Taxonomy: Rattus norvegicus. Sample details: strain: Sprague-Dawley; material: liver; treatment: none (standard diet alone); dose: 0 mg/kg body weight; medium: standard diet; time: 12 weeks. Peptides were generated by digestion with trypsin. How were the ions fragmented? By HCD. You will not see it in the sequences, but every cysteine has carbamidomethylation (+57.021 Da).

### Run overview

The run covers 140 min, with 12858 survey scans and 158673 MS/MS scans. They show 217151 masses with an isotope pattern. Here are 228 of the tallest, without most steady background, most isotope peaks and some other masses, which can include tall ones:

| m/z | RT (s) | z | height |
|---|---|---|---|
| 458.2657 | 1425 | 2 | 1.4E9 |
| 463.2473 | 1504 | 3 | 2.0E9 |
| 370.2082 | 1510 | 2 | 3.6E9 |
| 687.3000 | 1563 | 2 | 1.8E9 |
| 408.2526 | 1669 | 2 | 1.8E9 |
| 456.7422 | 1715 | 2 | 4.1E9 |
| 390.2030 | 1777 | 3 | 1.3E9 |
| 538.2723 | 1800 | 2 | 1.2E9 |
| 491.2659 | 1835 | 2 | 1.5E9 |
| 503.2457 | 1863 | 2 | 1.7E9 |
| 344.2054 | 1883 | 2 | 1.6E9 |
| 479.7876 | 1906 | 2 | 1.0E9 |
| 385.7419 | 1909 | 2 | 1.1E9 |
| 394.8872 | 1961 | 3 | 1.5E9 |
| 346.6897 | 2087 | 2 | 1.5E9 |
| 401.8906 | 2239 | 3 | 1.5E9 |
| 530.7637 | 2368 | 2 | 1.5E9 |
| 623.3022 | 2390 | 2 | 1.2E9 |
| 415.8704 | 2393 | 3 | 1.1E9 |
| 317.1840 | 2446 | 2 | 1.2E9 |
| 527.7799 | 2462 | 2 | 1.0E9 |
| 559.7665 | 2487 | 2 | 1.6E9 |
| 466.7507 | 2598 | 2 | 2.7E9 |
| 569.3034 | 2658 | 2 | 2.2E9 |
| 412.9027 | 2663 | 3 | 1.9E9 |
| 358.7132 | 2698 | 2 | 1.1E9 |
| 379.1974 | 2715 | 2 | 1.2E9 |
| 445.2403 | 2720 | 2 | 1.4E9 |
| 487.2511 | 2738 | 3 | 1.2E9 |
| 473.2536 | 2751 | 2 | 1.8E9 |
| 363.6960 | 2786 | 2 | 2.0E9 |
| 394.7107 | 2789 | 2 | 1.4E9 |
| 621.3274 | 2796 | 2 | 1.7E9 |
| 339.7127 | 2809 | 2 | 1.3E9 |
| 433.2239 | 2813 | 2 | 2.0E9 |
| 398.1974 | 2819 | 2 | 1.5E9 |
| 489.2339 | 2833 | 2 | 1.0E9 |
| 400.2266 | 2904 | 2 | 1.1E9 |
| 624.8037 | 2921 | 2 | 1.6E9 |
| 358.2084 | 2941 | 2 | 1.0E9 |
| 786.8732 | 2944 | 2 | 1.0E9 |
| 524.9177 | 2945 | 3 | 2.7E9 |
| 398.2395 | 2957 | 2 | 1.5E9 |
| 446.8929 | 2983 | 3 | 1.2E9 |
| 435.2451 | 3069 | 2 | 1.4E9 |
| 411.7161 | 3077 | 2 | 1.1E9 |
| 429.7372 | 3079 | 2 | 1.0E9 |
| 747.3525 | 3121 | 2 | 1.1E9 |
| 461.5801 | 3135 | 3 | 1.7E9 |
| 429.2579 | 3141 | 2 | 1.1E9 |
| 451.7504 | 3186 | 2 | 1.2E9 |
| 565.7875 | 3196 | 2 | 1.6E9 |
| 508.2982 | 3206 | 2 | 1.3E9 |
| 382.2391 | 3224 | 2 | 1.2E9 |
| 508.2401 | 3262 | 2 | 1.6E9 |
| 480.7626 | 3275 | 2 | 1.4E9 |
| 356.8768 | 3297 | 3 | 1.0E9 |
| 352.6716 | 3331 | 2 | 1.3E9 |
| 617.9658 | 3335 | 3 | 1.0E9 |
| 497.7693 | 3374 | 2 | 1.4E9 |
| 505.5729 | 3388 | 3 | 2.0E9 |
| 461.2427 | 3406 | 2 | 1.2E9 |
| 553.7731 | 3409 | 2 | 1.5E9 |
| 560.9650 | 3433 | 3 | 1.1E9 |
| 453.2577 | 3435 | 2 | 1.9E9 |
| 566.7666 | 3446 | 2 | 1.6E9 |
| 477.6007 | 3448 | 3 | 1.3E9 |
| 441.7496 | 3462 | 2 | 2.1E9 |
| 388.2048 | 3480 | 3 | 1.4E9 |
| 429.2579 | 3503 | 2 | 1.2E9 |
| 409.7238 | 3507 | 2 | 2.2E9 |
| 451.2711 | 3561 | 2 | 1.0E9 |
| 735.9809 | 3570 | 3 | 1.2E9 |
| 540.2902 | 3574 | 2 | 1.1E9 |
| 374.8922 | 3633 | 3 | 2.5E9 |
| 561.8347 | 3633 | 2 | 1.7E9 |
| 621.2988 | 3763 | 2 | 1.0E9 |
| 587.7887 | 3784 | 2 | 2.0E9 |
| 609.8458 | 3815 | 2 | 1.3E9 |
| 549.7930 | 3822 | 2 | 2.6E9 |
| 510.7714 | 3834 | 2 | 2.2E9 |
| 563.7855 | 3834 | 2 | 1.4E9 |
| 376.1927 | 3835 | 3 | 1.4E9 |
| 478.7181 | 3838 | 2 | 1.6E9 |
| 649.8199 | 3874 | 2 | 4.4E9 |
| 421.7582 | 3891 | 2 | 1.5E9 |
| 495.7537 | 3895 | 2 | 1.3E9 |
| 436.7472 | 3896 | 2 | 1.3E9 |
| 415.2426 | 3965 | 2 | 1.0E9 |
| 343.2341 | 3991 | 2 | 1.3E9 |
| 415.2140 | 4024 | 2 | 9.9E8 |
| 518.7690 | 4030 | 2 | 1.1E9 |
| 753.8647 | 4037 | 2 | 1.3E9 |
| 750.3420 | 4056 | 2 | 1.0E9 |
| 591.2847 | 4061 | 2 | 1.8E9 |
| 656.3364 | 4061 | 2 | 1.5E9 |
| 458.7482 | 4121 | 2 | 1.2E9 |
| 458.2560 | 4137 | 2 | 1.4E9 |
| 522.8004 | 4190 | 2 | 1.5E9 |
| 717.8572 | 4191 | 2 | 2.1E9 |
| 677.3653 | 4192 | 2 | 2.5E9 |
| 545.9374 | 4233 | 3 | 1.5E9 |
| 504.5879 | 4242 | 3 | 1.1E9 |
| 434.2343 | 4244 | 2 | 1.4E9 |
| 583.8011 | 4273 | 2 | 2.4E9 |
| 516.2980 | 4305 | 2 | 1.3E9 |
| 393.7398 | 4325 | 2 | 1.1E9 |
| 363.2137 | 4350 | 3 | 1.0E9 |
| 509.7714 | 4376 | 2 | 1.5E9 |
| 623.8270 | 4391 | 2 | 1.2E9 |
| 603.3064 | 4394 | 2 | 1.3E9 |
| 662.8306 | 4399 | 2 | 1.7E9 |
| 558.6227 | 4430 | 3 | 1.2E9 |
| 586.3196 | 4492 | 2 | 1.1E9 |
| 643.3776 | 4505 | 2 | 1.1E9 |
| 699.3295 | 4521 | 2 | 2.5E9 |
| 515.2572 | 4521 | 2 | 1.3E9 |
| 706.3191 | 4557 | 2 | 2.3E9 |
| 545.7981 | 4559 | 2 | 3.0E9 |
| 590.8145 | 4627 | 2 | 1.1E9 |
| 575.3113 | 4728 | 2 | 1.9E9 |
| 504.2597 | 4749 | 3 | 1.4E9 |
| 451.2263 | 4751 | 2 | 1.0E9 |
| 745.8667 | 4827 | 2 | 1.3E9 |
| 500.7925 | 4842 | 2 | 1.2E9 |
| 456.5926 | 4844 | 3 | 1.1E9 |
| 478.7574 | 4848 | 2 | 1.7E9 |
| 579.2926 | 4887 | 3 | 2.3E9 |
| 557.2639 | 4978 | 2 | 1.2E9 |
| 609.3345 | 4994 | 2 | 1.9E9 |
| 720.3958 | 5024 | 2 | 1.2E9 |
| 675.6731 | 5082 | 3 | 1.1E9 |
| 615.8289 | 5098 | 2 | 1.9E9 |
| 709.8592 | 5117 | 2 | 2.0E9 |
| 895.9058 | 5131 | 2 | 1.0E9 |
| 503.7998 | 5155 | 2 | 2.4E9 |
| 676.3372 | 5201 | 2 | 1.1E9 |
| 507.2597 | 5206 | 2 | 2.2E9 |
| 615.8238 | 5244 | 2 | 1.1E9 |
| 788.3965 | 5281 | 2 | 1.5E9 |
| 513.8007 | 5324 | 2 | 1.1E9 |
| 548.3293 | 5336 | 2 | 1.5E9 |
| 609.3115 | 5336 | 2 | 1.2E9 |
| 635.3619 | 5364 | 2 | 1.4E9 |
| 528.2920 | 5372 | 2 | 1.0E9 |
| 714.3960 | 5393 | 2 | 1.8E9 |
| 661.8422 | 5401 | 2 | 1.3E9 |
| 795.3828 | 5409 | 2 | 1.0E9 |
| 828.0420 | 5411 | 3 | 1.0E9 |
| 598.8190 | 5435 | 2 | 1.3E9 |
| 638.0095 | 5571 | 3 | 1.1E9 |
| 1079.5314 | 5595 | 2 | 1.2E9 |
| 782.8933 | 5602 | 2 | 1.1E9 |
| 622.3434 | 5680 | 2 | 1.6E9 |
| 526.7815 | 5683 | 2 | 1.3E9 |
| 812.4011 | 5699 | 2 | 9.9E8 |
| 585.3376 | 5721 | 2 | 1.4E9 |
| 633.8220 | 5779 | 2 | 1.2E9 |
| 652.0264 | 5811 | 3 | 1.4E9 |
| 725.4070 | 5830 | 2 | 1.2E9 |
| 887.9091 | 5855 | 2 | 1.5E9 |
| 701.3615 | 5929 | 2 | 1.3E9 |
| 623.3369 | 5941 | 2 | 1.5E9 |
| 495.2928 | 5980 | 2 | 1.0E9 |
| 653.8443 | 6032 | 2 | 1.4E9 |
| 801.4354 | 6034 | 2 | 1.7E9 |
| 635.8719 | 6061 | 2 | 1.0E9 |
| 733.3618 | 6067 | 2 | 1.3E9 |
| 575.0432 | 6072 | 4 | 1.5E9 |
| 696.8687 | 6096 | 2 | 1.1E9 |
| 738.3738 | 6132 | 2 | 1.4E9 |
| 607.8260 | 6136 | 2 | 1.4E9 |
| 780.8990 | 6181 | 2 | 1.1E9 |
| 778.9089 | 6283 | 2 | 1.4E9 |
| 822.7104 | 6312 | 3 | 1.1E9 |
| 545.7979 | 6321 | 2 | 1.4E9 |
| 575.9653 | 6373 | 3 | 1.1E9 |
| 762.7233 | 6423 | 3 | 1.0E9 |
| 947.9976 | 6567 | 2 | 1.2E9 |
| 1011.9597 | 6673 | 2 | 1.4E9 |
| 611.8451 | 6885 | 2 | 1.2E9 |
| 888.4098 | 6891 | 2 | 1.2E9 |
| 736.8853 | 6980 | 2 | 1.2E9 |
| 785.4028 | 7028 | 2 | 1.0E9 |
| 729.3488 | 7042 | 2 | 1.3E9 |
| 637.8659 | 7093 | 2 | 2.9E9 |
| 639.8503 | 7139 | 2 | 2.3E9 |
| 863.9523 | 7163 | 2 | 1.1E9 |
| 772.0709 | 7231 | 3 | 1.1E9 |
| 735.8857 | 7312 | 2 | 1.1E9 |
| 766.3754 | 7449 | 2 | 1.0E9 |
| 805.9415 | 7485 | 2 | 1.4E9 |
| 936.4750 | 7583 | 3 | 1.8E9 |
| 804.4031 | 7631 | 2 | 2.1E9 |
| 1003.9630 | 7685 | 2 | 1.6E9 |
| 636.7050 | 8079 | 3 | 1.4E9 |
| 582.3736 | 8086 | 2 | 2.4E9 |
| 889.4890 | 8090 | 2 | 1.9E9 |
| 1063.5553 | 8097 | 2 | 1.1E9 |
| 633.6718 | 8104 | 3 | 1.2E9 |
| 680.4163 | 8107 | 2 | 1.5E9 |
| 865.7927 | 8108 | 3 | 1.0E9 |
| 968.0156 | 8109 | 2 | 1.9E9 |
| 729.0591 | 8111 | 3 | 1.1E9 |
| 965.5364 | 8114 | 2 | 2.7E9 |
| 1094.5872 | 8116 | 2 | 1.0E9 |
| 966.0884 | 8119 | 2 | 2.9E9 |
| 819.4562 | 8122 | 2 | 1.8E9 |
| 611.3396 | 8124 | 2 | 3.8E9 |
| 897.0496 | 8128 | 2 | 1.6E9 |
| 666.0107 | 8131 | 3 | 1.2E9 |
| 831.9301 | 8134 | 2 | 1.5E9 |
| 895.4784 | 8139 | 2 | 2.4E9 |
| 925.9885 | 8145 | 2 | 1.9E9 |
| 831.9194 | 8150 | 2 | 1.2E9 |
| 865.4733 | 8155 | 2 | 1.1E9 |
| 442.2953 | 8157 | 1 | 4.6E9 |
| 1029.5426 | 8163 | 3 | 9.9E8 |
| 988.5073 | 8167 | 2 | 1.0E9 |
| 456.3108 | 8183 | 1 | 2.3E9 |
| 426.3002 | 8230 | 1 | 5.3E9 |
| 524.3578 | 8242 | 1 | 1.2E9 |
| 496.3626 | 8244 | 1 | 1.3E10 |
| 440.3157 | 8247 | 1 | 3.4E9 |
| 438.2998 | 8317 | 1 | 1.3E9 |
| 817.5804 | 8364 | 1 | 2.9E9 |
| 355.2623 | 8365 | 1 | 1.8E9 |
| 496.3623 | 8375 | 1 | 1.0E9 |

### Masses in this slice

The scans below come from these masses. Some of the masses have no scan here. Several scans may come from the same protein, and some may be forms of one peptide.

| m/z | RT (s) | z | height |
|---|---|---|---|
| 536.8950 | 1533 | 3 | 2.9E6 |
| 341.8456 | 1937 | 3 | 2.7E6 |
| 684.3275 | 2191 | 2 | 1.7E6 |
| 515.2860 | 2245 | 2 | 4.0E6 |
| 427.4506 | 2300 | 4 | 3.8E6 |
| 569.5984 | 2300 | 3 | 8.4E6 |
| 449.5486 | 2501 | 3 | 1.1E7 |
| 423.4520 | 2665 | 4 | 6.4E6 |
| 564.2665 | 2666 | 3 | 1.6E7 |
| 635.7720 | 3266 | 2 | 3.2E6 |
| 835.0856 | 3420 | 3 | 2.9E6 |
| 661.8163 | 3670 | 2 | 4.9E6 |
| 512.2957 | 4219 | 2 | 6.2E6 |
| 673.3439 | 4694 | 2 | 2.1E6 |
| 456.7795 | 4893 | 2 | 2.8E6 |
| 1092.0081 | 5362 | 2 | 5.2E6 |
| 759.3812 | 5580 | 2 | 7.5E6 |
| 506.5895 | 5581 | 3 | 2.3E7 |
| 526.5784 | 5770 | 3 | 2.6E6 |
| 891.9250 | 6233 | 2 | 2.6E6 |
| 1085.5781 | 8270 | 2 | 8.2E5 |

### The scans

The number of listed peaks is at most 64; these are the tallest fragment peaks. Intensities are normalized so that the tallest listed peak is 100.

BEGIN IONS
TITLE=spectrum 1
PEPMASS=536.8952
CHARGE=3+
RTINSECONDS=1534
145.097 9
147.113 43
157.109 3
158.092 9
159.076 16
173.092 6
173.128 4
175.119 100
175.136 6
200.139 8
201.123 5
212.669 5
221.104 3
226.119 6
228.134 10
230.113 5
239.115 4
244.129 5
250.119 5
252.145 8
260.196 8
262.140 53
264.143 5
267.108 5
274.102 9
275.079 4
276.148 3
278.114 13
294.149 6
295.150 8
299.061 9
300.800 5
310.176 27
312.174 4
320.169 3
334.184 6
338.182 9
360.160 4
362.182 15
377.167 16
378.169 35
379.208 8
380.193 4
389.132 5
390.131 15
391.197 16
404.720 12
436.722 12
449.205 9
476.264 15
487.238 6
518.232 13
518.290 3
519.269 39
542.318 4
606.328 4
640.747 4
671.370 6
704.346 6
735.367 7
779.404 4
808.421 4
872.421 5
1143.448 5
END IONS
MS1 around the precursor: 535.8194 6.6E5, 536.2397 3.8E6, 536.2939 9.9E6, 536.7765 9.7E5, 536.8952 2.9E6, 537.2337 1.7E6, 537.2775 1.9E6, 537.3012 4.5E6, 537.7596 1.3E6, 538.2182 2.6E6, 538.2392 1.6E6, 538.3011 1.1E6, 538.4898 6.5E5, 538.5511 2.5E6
Identified fragments: 175.119 (y1), 338.182 (y2), 1143.448 (y9), 640.747 (y10²⁺), 173.092 (b2), 230.113 (b3), 157.109 (y1-H2O), 158.092 (y1-NH3), 320.169 (y2-H2O), 145.097 (a2), 228.134 (int(AGV))
Assignment: TAGVHGDCDDDKYR - 98%
Source protein: Zinc finger protein-like 1 (Zfpl1, A6HZD4)

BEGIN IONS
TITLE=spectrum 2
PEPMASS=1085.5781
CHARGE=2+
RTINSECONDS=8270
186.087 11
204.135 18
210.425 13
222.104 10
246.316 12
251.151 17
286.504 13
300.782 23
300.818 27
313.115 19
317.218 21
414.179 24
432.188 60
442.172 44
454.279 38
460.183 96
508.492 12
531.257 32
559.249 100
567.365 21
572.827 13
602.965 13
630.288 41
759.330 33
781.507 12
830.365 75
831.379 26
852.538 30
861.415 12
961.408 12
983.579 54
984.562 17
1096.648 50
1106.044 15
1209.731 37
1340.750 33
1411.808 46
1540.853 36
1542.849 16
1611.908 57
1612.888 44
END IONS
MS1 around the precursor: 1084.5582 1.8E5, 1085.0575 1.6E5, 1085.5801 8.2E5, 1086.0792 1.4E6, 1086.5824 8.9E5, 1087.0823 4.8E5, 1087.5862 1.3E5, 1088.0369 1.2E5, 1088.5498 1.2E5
Identified fragments: 204.135 (y2), 317.218 (y3), 454.279 (y4), 567.365 (y5), 781.507 (y7), 852.538 (y8), 983.579 (y9), 1096.648 (y10), 1209.731 (y11), 1411.808 (y13), 1540.853 (y14), 1611.908 (y15), 313.115 (b3), 460.183 (b4), 559.249 (b5), 630.288 (b6), 759.330 (b7), 830.365 (b8), 961.408 (b9), 442.172 (b4-H2O), 432.188 (a4), 531.257 (a5), 251.151 (int(LH))
Assignment: [Gln->pyro-Glu]-QNSFVAEAMLLMATILHLGK - 99%
Source protein: Coatomer subunit beta (Copb1, P23514)

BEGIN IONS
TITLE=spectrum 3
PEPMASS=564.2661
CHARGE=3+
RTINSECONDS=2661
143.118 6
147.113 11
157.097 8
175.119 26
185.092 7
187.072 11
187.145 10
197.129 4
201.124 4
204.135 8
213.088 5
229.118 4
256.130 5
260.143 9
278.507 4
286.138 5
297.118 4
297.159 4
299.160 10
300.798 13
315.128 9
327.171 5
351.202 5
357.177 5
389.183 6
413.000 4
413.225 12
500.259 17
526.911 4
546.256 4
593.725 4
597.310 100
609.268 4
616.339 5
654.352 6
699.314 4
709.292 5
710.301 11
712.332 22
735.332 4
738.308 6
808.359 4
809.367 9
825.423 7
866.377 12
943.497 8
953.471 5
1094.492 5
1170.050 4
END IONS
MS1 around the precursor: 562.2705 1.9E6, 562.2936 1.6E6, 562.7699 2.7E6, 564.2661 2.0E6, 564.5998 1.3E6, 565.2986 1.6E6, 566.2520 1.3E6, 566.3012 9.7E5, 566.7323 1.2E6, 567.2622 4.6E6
Identified fragments: 175.119 (y1), 413.225 (y3), 500.259 (y4), 597.310 (y5), 299.160 (y5²⁺), 712.332 (y6), 825.423 (y7), 953.471 (y8), 260.143 (b2), 389.183 (b3), 609.268 (b5), 738.308 (b6), 866.377 (b7), 1094.492 (b9), 157.097 (int(PS-CO)), 185.092 (int(PS)), 187.072 (int(GE)), 201.124 (int(ID-CO)), 213.088 (int(DP)), 229.118 (int(ID)), 286.138 (int(PST)), 297.118 (int(GEQ-H2O)), 315.128 (int(GEQ)), 357.177 (int(QID))
Assignment: MKEYGEQIDPSTHR - 99%
Source protein: Canopy 2 homolog (Zebrafish) (Cnpy2, A0A8I6APW9)

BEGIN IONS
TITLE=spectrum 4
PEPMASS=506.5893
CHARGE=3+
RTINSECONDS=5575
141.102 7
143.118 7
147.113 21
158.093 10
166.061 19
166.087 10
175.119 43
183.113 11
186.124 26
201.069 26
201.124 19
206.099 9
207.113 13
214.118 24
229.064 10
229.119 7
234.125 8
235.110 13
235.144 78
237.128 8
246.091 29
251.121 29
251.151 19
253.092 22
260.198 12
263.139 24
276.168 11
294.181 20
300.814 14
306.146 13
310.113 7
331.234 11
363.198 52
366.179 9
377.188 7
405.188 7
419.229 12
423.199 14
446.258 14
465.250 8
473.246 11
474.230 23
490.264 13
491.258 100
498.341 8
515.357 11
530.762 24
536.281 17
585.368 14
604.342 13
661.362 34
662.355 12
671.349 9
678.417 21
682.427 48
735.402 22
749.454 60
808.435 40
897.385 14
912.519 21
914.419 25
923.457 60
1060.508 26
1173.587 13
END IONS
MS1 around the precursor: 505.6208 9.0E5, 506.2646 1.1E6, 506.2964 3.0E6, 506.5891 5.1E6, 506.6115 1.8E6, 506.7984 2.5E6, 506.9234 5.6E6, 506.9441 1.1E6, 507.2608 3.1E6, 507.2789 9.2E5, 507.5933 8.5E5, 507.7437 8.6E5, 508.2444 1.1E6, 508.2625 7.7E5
Identified fragments: 175.119 (y1), 276.168 (y2), 363.198 (y3), 491.258 (y4), 604.342 (y5), 661.362 (y6), 808.435 (y7), 923.457 (y8), 1060.508 (y9), 530.762 (y9²⁺), 246.091 (b2), 914.419 (b8), 158.093 (y1-NH3), 473.246 (y4-H2O), 474.230 (y4-NH3), 237.128 (y4-H2O²⁺), 229.064 (b2-NH3), 897.385 (b8-NH3), 186.124 (int(NV-CO)), 214.118 (int(NV)), 251.151 (int(LH)), 253.092 (int(HD)), 366.179 (int(LHD))
Assignment: MNVLHDFGIQSTR - 99%
Source protein: Glucose-6-phosphatase catalytic subunit 1 (G6pc1, P43428)

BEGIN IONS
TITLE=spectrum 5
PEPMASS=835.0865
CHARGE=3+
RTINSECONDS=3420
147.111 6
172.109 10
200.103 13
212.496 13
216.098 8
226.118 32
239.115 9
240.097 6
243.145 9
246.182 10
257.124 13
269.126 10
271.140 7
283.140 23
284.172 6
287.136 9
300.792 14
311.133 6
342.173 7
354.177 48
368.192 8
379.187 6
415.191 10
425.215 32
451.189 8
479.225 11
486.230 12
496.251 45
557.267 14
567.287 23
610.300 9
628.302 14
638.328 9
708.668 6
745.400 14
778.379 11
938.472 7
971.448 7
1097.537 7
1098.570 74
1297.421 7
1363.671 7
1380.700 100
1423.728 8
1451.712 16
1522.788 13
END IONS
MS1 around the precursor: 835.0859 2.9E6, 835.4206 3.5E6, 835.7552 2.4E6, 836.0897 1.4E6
Identified fragments: 147.111 (y1), 284.172 (y2), 745.400 (y7), 1098.570 (y10), 1380.700 (y13), 1451.712 (y14), 1522.788 (y15), 938.472 (y18²⁺), 287.136 (b3), 415.191 (b4), 486.230 (b5), 557.267 (b6), 628.302 (b7), 1363.671 (y13-NH3), 269.126 (b3-H2O), 610.300 (b7-H2O), 172.109 (int(QA-CO)), 200.103 (int(QA)), 216.098 (int(SQ)), 226.118 (int(PQ)), 257.124 (int(QQ)), 271.140 (int(QAA)), 283.140 (int(PGQ)), 354.177 (int(PQQ)), 368.192 (int(AAPQ)), 425.215 (int(APQQ)), 496.251 (int(PQQAA))
Assignment: ASQQAAAPQQAAPGQPQQGSFVAHK - 99%
Source protein: Zinc finger CCCH domain-containing protein 18 (Zc3h18, Q6TQE1)

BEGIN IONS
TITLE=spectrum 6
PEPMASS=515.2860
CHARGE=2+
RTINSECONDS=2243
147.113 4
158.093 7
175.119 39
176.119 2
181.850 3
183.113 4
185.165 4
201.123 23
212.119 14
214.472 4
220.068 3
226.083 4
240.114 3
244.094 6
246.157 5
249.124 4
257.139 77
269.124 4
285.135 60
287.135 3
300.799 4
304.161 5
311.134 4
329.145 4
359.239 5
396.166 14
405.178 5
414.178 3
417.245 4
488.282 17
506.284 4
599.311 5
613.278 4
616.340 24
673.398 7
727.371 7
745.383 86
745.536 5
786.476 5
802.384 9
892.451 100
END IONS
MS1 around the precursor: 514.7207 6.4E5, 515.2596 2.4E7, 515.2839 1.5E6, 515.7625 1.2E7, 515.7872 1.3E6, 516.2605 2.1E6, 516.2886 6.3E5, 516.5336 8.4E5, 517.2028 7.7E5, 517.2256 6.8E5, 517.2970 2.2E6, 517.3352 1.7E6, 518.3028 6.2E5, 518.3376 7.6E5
Identified fragments: none made
Assignment: no reliable match

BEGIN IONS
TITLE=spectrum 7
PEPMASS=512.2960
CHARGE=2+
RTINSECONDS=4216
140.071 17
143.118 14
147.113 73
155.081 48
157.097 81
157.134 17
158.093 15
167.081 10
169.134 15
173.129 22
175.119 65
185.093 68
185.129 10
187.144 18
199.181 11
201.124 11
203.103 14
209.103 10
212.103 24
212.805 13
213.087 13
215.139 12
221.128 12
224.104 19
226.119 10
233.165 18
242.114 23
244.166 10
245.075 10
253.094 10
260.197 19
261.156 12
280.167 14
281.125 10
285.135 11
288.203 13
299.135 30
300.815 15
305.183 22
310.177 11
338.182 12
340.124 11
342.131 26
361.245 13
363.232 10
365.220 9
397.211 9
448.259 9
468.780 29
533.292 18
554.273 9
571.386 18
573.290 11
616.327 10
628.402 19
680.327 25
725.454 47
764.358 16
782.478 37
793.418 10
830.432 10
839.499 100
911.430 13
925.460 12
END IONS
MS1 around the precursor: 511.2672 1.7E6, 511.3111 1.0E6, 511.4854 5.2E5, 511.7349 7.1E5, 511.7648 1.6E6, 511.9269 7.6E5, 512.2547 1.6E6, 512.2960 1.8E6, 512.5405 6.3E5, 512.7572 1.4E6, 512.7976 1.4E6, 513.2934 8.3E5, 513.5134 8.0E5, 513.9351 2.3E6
Identified fragments: 147.113 (y1), 260.197 (y2), 361.245 (y3), 571.386 (y5), 628.402 (y6), 725.454 (y7), 363.232 (y7²⁺), 782.478 (y8), 839.499 (y9), 468.780 (y10²⁺), 185.093 (b2), 242.114 (b3), 299.135 (b4), 167.081 (b2-H2O), 224.104 (b3-H2O), 281.125 (b4-H2O), 157.097 (a2), 155.081 (int(PG)), 187.144 (int(LT-CO)), 212.103 (int(PGG)), 215.139 (int(LT)), 365.220 (int(PGPL))
Assignment: SPGGPGPLTLK - 99%
Source protein: Zyxin (Zyx, D4A7U1)

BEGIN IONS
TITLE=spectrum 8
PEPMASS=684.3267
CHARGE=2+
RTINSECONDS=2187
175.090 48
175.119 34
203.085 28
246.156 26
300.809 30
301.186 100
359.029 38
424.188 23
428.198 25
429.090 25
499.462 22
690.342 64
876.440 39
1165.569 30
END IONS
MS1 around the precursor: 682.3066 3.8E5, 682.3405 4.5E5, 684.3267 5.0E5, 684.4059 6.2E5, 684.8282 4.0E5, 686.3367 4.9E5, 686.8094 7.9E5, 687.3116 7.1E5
Identified fragments: 301.186 (y3), 690.342 (y7), 876.440 (y9), 1165.569 (y12), 203.085 (b2), 175.090 (a2)
Assignment: AMSTTSVSSSQPGK - 90%
Source protein: Drebrin-like protein (Dbnl, Q9JHL4)

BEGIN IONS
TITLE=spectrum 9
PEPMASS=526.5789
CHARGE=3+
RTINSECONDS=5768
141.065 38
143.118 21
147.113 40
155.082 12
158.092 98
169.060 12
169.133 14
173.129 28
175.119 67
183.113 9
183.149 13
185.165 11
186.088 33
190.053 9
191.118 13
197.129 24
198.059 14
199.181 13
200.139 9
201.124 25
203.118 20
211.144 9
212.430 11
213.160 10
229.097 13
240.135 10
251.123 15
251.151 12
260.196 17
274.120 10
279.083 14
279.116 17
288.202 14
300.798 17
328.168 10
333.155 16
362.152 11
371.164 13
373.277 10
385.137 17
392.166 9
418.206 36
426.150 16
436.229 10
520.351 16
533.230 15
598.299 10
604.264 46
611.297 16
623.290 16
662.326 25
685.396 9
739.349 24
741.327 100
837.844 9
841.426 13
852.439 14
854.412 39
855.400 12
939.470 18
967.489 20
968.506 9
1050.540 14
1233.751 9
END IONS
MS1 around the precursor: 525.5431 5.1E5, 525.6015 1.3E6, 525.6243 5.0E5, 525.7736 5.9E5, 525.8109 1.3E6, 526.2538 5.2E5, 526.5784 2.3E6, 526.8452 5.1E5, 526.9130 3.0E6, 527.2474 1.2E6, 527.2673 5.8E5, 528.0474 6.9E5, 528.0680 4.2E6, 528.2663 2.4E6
Identified fragments: 175.119 (y1), 418.206 (y3), 533.230 (y4), 604.264 (y5), 741.327 (y6), 371.164 (y6²⁺), 854.412 (y7), 967.489 (y8), 623.290 (y10²⁺), 186.088 (b2), 333.155 (b3), 1050.540 (y9-CH4SO), 169.060 (b2-NH3), 158.092 (a2), 251.123 (int(FM-CO)), 251.151 (int(IH)), 279.083 (int(MM[Oxidation])), 279.116 (int(FM)), 392.166 (int(MM[Oxidation]L)), 426.150 (int(FMM[Oxidation]))
Assignment: NAFMM[Oxidation]LIHADQDR - 55% or NAFM[Oxidation]MLIHADQDR - 40%
The peaks do not settle the modification site.
Source protein: Coatomer subunit beta (Copb1, P23514)

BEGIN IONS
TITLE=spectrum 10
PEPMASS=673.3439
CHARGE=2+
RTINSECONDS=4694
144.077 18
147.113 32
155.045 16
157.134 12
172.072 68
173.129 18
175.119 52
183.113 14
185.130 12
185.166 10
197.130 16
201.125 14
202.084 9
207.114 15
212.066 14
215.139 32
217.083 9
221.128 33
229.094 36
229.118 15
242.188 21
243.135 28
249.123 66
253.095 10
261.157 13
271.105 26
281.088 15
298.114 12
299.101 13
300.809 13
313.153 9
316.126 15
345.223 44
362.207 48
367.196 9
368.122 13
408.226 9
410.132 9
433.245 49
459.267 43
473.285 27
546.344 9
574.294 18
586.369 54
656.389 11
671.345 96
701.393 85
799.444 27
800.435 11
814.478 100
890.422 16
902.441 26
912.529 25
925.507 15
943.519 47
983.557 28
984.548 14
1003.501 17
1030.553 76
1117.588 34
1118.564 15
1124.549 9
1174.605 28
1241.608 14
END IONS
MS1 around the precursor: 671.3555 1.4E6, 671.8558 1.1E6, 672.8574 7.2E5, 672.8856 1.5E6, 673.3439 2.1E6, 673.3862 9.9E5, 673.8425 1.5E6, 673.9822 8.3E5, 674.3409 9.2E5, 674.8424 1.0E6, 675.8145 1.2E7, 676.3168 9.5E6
Identified fragments: 175.119 (y1), 345.223 (y3), 473.285 (y4), 586.369 (y5), 701.393 (y6), 814.478 (y7), 943.519 (y8), 1030.553 (y9), 1117.588 (y10), 1174.605 (y11), 172.072 (b2), 229.094 (b3), 316.126 (b4), 925.507 (y8-H2O), 155.045 (b2-NH3), 212.066 (b3-NH3), 298.114 (b4-H2O), 299.101 (b4-NH3), 144.077 (a2), 201.125 (int(LD-CO)), 202.084 (int(GGS)), 215.139 (int(EL-CO)), 217.083 (int(SE)), 229.118 (int(LD)), 243.135 (int(EL))
Assignment: NGGSSELDLQGIR - 90%
Source protein: Canopy 2 homolog (Zebrafish) (Cnpy2, A0A8I6APW9)

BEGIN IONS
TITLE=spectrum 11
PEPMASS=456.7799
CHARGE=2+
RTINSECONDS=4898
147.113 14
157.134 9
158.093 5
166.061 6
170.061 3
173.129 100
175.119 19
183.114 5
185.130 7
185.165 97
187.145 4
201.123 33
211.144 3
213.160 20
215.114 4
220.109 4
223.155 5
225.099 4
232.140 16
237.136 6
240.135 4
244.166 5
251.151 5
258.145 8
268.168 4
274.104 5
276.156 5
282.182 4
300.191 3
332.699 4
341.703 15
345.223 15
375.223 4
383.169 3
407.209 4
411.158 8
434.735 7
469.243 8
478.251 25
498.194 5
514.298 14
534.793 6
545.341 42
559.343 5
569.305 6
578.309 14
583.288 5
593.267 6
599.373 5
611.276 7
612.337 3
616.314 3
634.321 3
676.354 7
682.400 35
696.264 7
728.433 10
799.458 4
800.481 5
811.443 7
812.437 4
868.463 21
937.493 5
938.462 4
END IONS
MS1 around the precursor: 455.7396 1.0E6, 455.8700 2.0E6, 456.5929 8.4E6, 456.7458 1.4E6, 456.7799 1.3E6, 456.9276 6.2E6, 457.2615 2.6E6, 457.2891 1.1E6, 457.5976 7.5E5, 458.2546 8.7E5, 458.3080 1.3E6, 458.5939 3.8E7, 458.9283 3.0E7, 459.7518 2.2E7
Identified fragments: 175.119 (y1), 514.298 (y4), 728.433 (y6), 799.458 (y7), 185.130 (b2), 158.093 (y1-NH3), 268.168 (b3-H2O), 157.134 (a2)
Assignment: LATLPLER - 90%
Source protein: RCG19957 (Mfsd4b4, A6KIH2)
Likely interfering peptide: VISLSGEHSIIGR (3+, m/z 456.59): 213.160 (b2), 232.140 (y2), 300.191 (b3), 345.223 (y3), 545.341 (y5), 682.400 (y6), 811.443 (y7), 868.463 (y8)

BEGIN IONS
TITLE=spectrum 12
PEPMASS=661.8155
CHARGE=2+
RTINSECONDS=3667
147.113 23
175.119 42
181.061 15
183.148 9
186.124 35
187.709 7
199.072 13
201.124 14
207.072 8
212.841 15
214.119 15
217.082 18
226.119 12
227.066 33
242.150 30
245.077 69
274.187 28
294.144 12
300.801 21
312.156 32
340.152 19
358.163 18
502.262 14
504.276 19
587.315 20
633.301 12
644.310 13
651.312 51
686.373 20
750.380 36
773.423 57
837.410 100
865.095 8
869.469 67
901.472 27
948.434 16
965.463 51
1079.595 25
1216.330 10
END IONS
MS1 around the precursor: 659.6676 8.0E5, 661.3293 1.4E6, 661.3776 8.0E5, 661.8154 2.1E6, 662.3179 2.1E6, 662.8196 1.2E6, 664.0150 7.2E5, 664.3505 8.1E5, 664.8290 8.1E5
Identified fragments: 175.119 (y1), 274.187 (y2), 504.276 (y4), 651.312 (y5), 750.380 (y6), 837.410 (y7), 965.463 (y8), 245.077 (b2), 358.163 (b3), 587.315 (y5-CH4SO), 633.301 (y5-H2O), 901.472 (y8-CH4SO), 948.434 (y8-NH3), 227.066 (b2-H2O), 340.152 (b3-H2O), 217.082 (a2), 242.150 (int(IQ))
Assignment: EDIQSVM[Oxidation]TEVR - 99%
Source protein: Coatomer subunit beta (Copb1, P23514)

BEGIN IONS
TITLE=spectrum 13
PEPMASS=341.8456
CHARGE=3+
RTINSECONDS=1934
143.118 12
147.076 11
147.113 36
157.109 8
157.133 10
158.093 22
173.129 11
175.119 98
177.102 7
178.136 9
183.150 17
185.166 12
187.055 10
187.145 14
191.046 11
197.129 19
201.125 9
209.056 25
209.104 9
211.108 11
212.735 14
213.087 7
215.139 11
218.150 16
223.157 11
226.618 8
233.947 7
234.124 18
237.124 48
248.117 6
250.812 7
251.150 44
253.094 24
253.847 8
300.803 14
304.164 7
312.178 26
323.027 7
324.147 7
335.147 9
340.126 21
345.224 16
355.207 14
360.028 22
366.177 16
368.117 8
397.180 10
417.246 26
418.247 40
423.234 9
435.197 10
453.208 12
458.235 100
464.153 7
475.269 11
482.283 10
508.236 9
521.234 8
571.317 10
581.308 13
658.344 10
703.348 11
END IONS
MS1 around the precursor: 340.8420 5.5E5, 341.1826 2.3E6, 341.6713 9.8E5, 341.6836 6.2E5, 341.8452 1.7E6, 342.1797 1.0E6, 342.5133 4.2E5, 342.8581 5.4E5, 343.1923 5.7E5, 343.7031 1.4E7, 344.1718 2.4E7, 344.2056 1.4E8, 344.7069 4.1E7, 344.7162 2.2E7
Identified fragments: 175.119 (y1), 304.164 (y2), 458.235 (y4), 571.317 (y5), 658.344 (y6), 251.150 (b2), 366.177 (b3), 453.208 (b4), 157.109 (y1-H2O), 158.093 (y1-NH3), 435.197 (b4-H2O), 223.157 (a2), 340.126 (int(HDS))
Assignment: LHDSLAT[Dehydrated]ER - 80% or LHDSLATE[Dehydrated]R - 10%
The peaks do not settle the modification site.
Source protein: Signal peptidase complex subunit 2 (Spcs2, D3ZD11)

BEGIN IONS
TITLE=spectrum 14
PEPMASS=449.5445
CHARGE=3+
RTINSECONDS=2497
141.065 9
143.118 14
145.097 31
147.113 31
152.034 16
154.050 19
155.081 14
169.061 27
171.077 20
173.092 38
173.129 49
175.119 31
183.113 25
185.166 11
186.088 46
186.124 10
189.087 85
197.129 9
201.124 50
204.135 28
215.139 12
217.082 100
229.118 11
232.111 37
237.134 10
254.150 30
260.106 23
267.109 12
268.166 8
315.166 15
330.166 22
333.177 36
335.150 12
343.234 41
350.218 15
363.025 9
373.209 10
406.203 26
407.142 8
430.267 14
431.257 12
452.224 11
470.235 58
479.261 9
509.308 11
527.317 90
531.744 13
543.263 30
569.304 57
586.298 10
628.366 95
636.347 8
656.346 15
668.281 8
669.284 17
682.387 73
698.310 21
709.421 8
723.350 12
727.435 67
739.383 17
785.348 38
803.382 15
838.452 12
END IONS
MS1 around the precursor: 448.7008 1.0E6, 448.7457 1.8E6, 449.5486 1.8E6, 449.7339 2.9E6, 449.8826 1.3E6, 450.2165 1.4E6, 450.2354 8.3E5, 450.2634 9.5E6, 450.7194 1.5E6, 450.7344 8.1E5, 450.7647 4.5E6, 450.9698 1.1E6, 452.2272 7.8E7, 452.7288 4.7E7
Identified fragments: 175.119 (y1), 406.203 (y4), 543.263 (y5), 656.346 (y6), 803.382 (y7), 531.744 (y9²⁺), 186.088 (b2), 739.383 (y7-CH4SO), 838.452 (y8-CH4SO), 169.061 (b2-NH3)
Assignment: GQVCVM[Oxidation]IHSGSR - 90%
Source protein: RNA-splicing ligase RtcB homolog (Rtcb, Q6AYT3)

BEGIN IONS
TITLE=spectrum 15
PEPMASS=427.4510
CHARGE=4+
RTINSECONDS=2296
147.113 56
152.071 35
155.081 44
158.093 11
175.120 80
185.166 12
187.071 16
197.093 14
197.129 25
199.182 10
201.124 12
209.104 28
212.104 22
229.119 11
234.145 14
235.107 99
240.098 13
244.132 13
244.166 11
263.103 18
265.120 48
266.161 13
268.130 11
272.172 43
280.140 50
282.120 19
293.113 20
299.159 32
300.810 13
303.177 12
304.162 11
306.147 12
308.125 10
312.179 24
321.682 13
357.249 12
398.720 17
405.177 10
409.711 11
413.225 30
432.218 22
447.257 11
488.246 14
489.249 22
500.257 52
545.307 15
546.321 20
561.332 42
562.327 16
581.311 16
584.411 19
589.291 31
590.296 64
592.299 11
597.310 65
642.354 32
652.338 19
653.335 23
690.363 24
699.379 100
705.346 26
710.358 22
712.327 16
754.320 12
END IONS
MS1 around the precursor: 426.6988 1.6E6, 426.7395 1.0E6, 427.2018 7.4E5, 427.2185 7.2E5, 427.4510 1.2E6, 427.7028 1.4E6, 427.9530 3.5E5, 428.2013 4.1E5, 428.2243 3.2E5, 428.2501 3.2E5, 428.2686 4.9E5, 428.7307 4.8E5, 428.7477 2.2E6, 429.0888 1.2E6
Compared with scan 3, this peptide measures about 16.00 Da heavier. Shared peaks include scan 3's y1, y3, y4, y5, y5²⁺ and y6. Shifted by that mass: scan 3's b3 to 405.177, b6 to 754.320.
Identified fragments: 175.120 (y1), 312.179 (y2), 413.225 (y3), 500.257 (y4), 597.310 (y5), 299.159 (y5²⁺), 712.327 (y6), 405.177 (b3), 754.320 (b6), 158.093 (y1-NH3)
Assignment: M[Oxidation]KEYGEQIDPSTHR - 99%
Source protein: Canopy 2 homolog (Zebrafish) (Cnpy2, A0A8I6APW9)

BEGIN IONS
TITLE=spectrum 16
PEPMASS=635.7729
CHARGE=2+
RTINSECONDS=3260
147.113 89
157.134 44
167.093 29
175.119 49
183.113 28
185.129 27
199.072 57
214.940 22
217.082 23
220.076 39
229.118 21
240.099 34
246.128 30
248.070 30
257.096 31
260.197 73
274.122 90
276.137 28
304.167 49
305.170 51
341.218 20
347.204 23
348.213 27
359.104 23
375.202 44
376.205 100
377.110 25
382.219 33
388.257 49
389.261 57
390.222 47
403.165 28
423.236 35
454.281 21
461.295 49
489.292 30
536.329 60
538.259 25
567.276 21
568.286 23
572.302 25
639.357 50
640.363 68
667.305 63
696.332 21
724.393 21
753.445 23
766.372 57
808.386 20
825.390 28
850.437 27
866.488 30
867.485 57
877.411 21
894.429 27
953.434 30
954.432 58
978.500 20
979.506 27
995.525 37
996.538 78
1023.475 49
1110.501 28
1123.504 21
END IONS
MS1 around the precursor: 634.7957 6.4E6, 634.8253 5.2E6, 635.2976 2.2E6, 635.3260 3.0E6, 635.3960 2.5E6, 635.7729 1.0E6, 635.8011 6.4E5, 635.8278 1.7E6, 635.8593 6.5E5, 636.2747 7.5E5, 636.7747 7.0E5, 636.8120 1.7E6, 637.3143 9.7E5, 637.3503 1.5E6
Identified fragments: 175.119 (y1), 423.236 (y3), 538.259 (y4), 667.305 (y5), 766.372 (y6), 894.429 (y7), 1023.475 (y8), 1110.501 (y9), 248.070 (b2), 377.110 (b3), 877.411 (y7-NH3), 359.104 (b3-H2O), 220.076 (a2)
Assignment: CSEQVEDFTR - 99%
Source protein: C-x(9)-C motif containing 1 (Cmc1, D3ZTN2)

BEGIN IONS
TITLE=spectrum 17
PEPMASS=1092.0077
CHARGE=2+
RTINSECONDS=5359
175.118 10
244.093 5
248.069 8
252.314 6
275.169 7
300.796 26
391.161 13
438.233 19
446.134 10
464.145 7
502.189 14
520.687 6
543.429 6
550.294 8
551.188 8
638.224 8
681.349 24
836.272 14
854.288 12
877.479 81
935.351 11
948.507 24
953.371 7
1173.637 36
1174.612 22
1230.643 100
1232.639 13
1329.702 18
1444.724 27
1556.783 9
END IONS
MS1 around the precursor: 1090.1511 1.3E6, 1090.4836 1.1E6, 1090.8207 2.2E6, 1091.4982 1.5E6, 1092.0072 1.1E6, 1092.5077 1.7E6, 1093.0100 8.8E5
Identified fragments: 275.169 (y2), 438.233 (y3), 681.349 (y6), 877.479 (y8), 948.507 (y9), 1173.637 (y11), 1230.643 (y12), 1329.702 (y13), 1444.724 (y14), 464.145 (b4), 854.288 (b7), 953.371 (b8), 446.134 (b4-H2O), 836.272 (b7-H2O), 935.351 (b8-H2O), 244.093 (int(QD)), 248.069 (int(SC)), 391.161 (int(FQD)), 550.294 (int(PQAPVG)), 551.188 (int(CFQD))
Assignment: ESSCFQDVGPQAPVGSVYQK - 99%
Source protein: Drebrin-like protein (Dbnl, Q9JHL4)

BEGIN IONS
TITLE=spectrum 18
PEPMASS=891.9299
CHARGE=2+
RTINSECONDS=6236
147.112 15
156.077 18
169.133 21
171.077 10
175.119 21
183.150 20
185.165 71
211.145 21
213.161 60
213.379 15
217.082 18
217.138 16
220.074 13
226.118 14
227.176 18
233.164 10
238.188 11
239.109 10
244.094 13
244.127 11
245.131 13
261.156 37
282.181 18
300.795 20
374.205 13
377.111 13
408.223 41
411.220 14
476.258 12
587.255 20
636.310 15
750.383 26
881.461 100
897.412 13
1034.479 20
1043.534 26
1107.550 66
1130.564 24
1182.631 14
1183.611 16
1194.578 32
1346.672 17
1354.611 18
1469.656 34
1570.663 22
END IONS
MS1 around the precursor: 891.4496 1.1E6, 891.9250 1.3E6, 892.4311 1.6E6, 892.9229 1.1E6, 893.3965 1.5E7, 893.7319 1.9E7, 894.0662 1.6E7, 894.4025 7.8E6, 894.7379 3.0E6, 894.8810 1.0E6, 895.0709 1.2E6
Identified fragments: 147.112 (y1), 261.156 (y2), 408.223 (y3), 750.383 (y6), 897.412 (y7), 1107.550 (y9), 1194.578 (y10), 1354.611 (y11), 1570.663 (y13), 213.161 (b2), 244.127 (y2-NH3), 282.181 (b3-H2O), 411.220 (b4-H2O), 185.165 (a2), 183.150 (int(PL-CO)), 211.145 (int(PL)), 217.082 (int(SE)), 377.111 (int(SEC))
Assignment: VLSECSPLM[Oxidation]NDIFNK - 90%
Source protein: Coatomer subunit beta (Copb1, P23514)

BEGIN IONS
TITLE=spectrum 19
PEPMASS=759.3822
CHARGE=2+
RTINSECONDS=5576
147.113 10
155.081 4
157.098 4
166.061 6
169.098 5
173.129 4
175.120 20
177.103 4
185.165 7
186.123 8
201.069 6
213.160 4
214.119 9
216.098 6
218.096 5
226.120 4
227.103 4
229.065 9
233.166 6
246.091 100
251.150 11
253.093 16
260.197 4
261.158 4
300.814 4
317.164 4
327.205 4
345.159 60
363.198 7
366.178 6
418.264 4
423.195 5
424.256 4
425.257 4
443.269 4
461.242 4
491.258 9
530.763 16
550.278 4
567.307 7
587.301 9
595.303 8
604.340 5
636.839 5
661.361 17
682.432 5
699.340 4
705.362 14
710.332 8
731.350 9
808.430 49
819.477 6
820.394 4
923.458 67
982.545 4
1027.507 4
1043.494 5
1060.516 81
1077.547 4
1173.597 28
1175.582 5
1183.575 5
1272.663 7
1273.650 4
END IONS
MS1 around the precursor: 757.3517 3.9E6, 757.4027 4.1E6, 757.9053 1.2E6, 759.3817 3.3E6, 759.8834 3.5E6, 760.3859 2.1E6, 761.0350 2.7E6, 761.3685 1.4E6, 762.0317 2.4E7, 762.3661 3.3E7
Same neutral mass as scan 4, at another charge and at about the same time. Shared peaks include scan 4's y3, y4, y5, y6, y7, y8, y9 and y9²⁺.
Identified fragments: 175.120 (y1), 363.198 (y3), 491.258 (y4), 604.340 (y5), 661.361 (y6), 808.430 (y7), 923.458 (y8), 1060.516 (y9), 530.763 (y9²⁺), 1173.597 (y10), 587.301 (y10²⁺), 1272.663 (y11), 636.839 (y11²⁺), 246.091 (b2), 345.159 (b3), 595.303 (b5), 710.332 (b6), 1027.507 (b9), 1043.494 (y9-NH3), 229.065 (b2-NH3), 218.096 (a2), 317.164 (a3), 567.307 (a5), 185.165 (int(VL-CO)), 186.123 (int(NV-CO)), 213.160 (int(VL)), 214.119 (int(NV)), 216.098 (int(QS)), 251.150 (int(LH)), 253.093 (int(HD)), 327.205 (int(NVL)), 366.178 (int(LHD))
Assignment: MNVLHDFGIQSTR - 99%
Source protein: Glucose-6-phosphatase catalytic subunit 1 (G6pc1, P43428)

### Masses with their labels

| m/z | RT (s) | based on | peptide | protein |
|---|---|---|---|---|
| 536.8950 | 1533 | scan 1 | TAGVHGDCDDDKYR | Zfpl1 |
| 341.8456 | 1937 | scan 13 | LHDSLAT[Dehydrated]ER (site uncertain) | Spcs2 |
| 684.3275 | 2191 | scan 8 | AMSTTSVSSSQPGK | Dbnl |
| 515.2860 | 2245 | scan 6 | unknown | - |
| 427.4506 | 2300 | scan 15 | M[Oxidation]KEYGEQIDPSTHR | Cnpy2 |
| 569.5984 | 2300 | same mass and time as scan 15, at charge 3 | M[Oxidation]KEYGEQIDPSTHR | Cnpy2 |
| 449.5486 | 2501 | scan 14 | GQVCVM[Oxidation]IHSGSR | Rtcb |
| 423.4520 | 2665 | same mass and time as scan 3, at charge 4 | MKEYGEQIDPSTHR | Cnpy2 |
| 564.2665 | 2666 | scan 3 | MKEYGEQIDPSTHR | Cnpy2 |
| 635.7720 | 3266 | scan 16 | CSEQVEDFTR | Cmc1 |
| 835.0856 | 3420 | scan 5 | ASQQAAAPQQAAPGQPQQGSFVAHK | Zc3h18 |
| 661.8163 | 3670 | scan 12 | EDIQSVM[Oxidation]TEVR | Copb1 |
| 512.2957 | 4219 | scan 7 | SPGGPGPLTLK | Zyx |
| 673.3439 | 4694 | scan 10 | NGGSSELDLQGIR | Cnpy2 |
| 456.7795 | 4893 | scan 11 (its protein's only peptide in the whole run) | LATLPLER | Mfsd4b4 (rests on one peptide) |
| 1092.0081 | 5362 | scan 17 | ESSCFQDVGPQAPVGSVYQK | Dbnl |
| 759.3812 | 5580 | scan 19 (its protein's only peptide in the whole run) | MNVLHDFGIQSTR | G6pc1 (rests on one peptide) |
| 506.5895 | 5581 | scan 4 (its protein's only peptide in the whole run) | MNVLHDFGIQSTR | G6pc1 (rests on one peptide) |
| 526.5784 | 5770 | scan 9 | NAFMM[Oxidation]LIHADQDR (site uncertain) | Copb1 |
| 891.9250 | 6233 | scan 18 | VLSECSPLM[Oxidation]NDIFNK | Copb1 |
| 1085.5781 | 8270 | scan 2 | [Gln->pyro-Glu]-QNSFVAEAMLLMATILHLGK | Copb1 |

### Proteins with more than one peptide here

- Scans 2, 9, 12 and 18: 4 peptides of Coatomer subunit beta (Copb1, P23514). These scans cover residues 192-204, 470-480, 578-597 and 619-633 of its 953 residues.
- Scans 3, 10 and 15: 2 peptides of Canopy 2 homolog (Zebrafish) (Cnpy2, A0A8I6APW9). These scans cover residues 89-102 and 112-124 of its 182 residues.
- Scans 8 and 17: 2 peptides of Drebrin-like protein (Dbnl, Q9JHL4). These scans cover residues 145-164 and 275-288 of its 436 residues.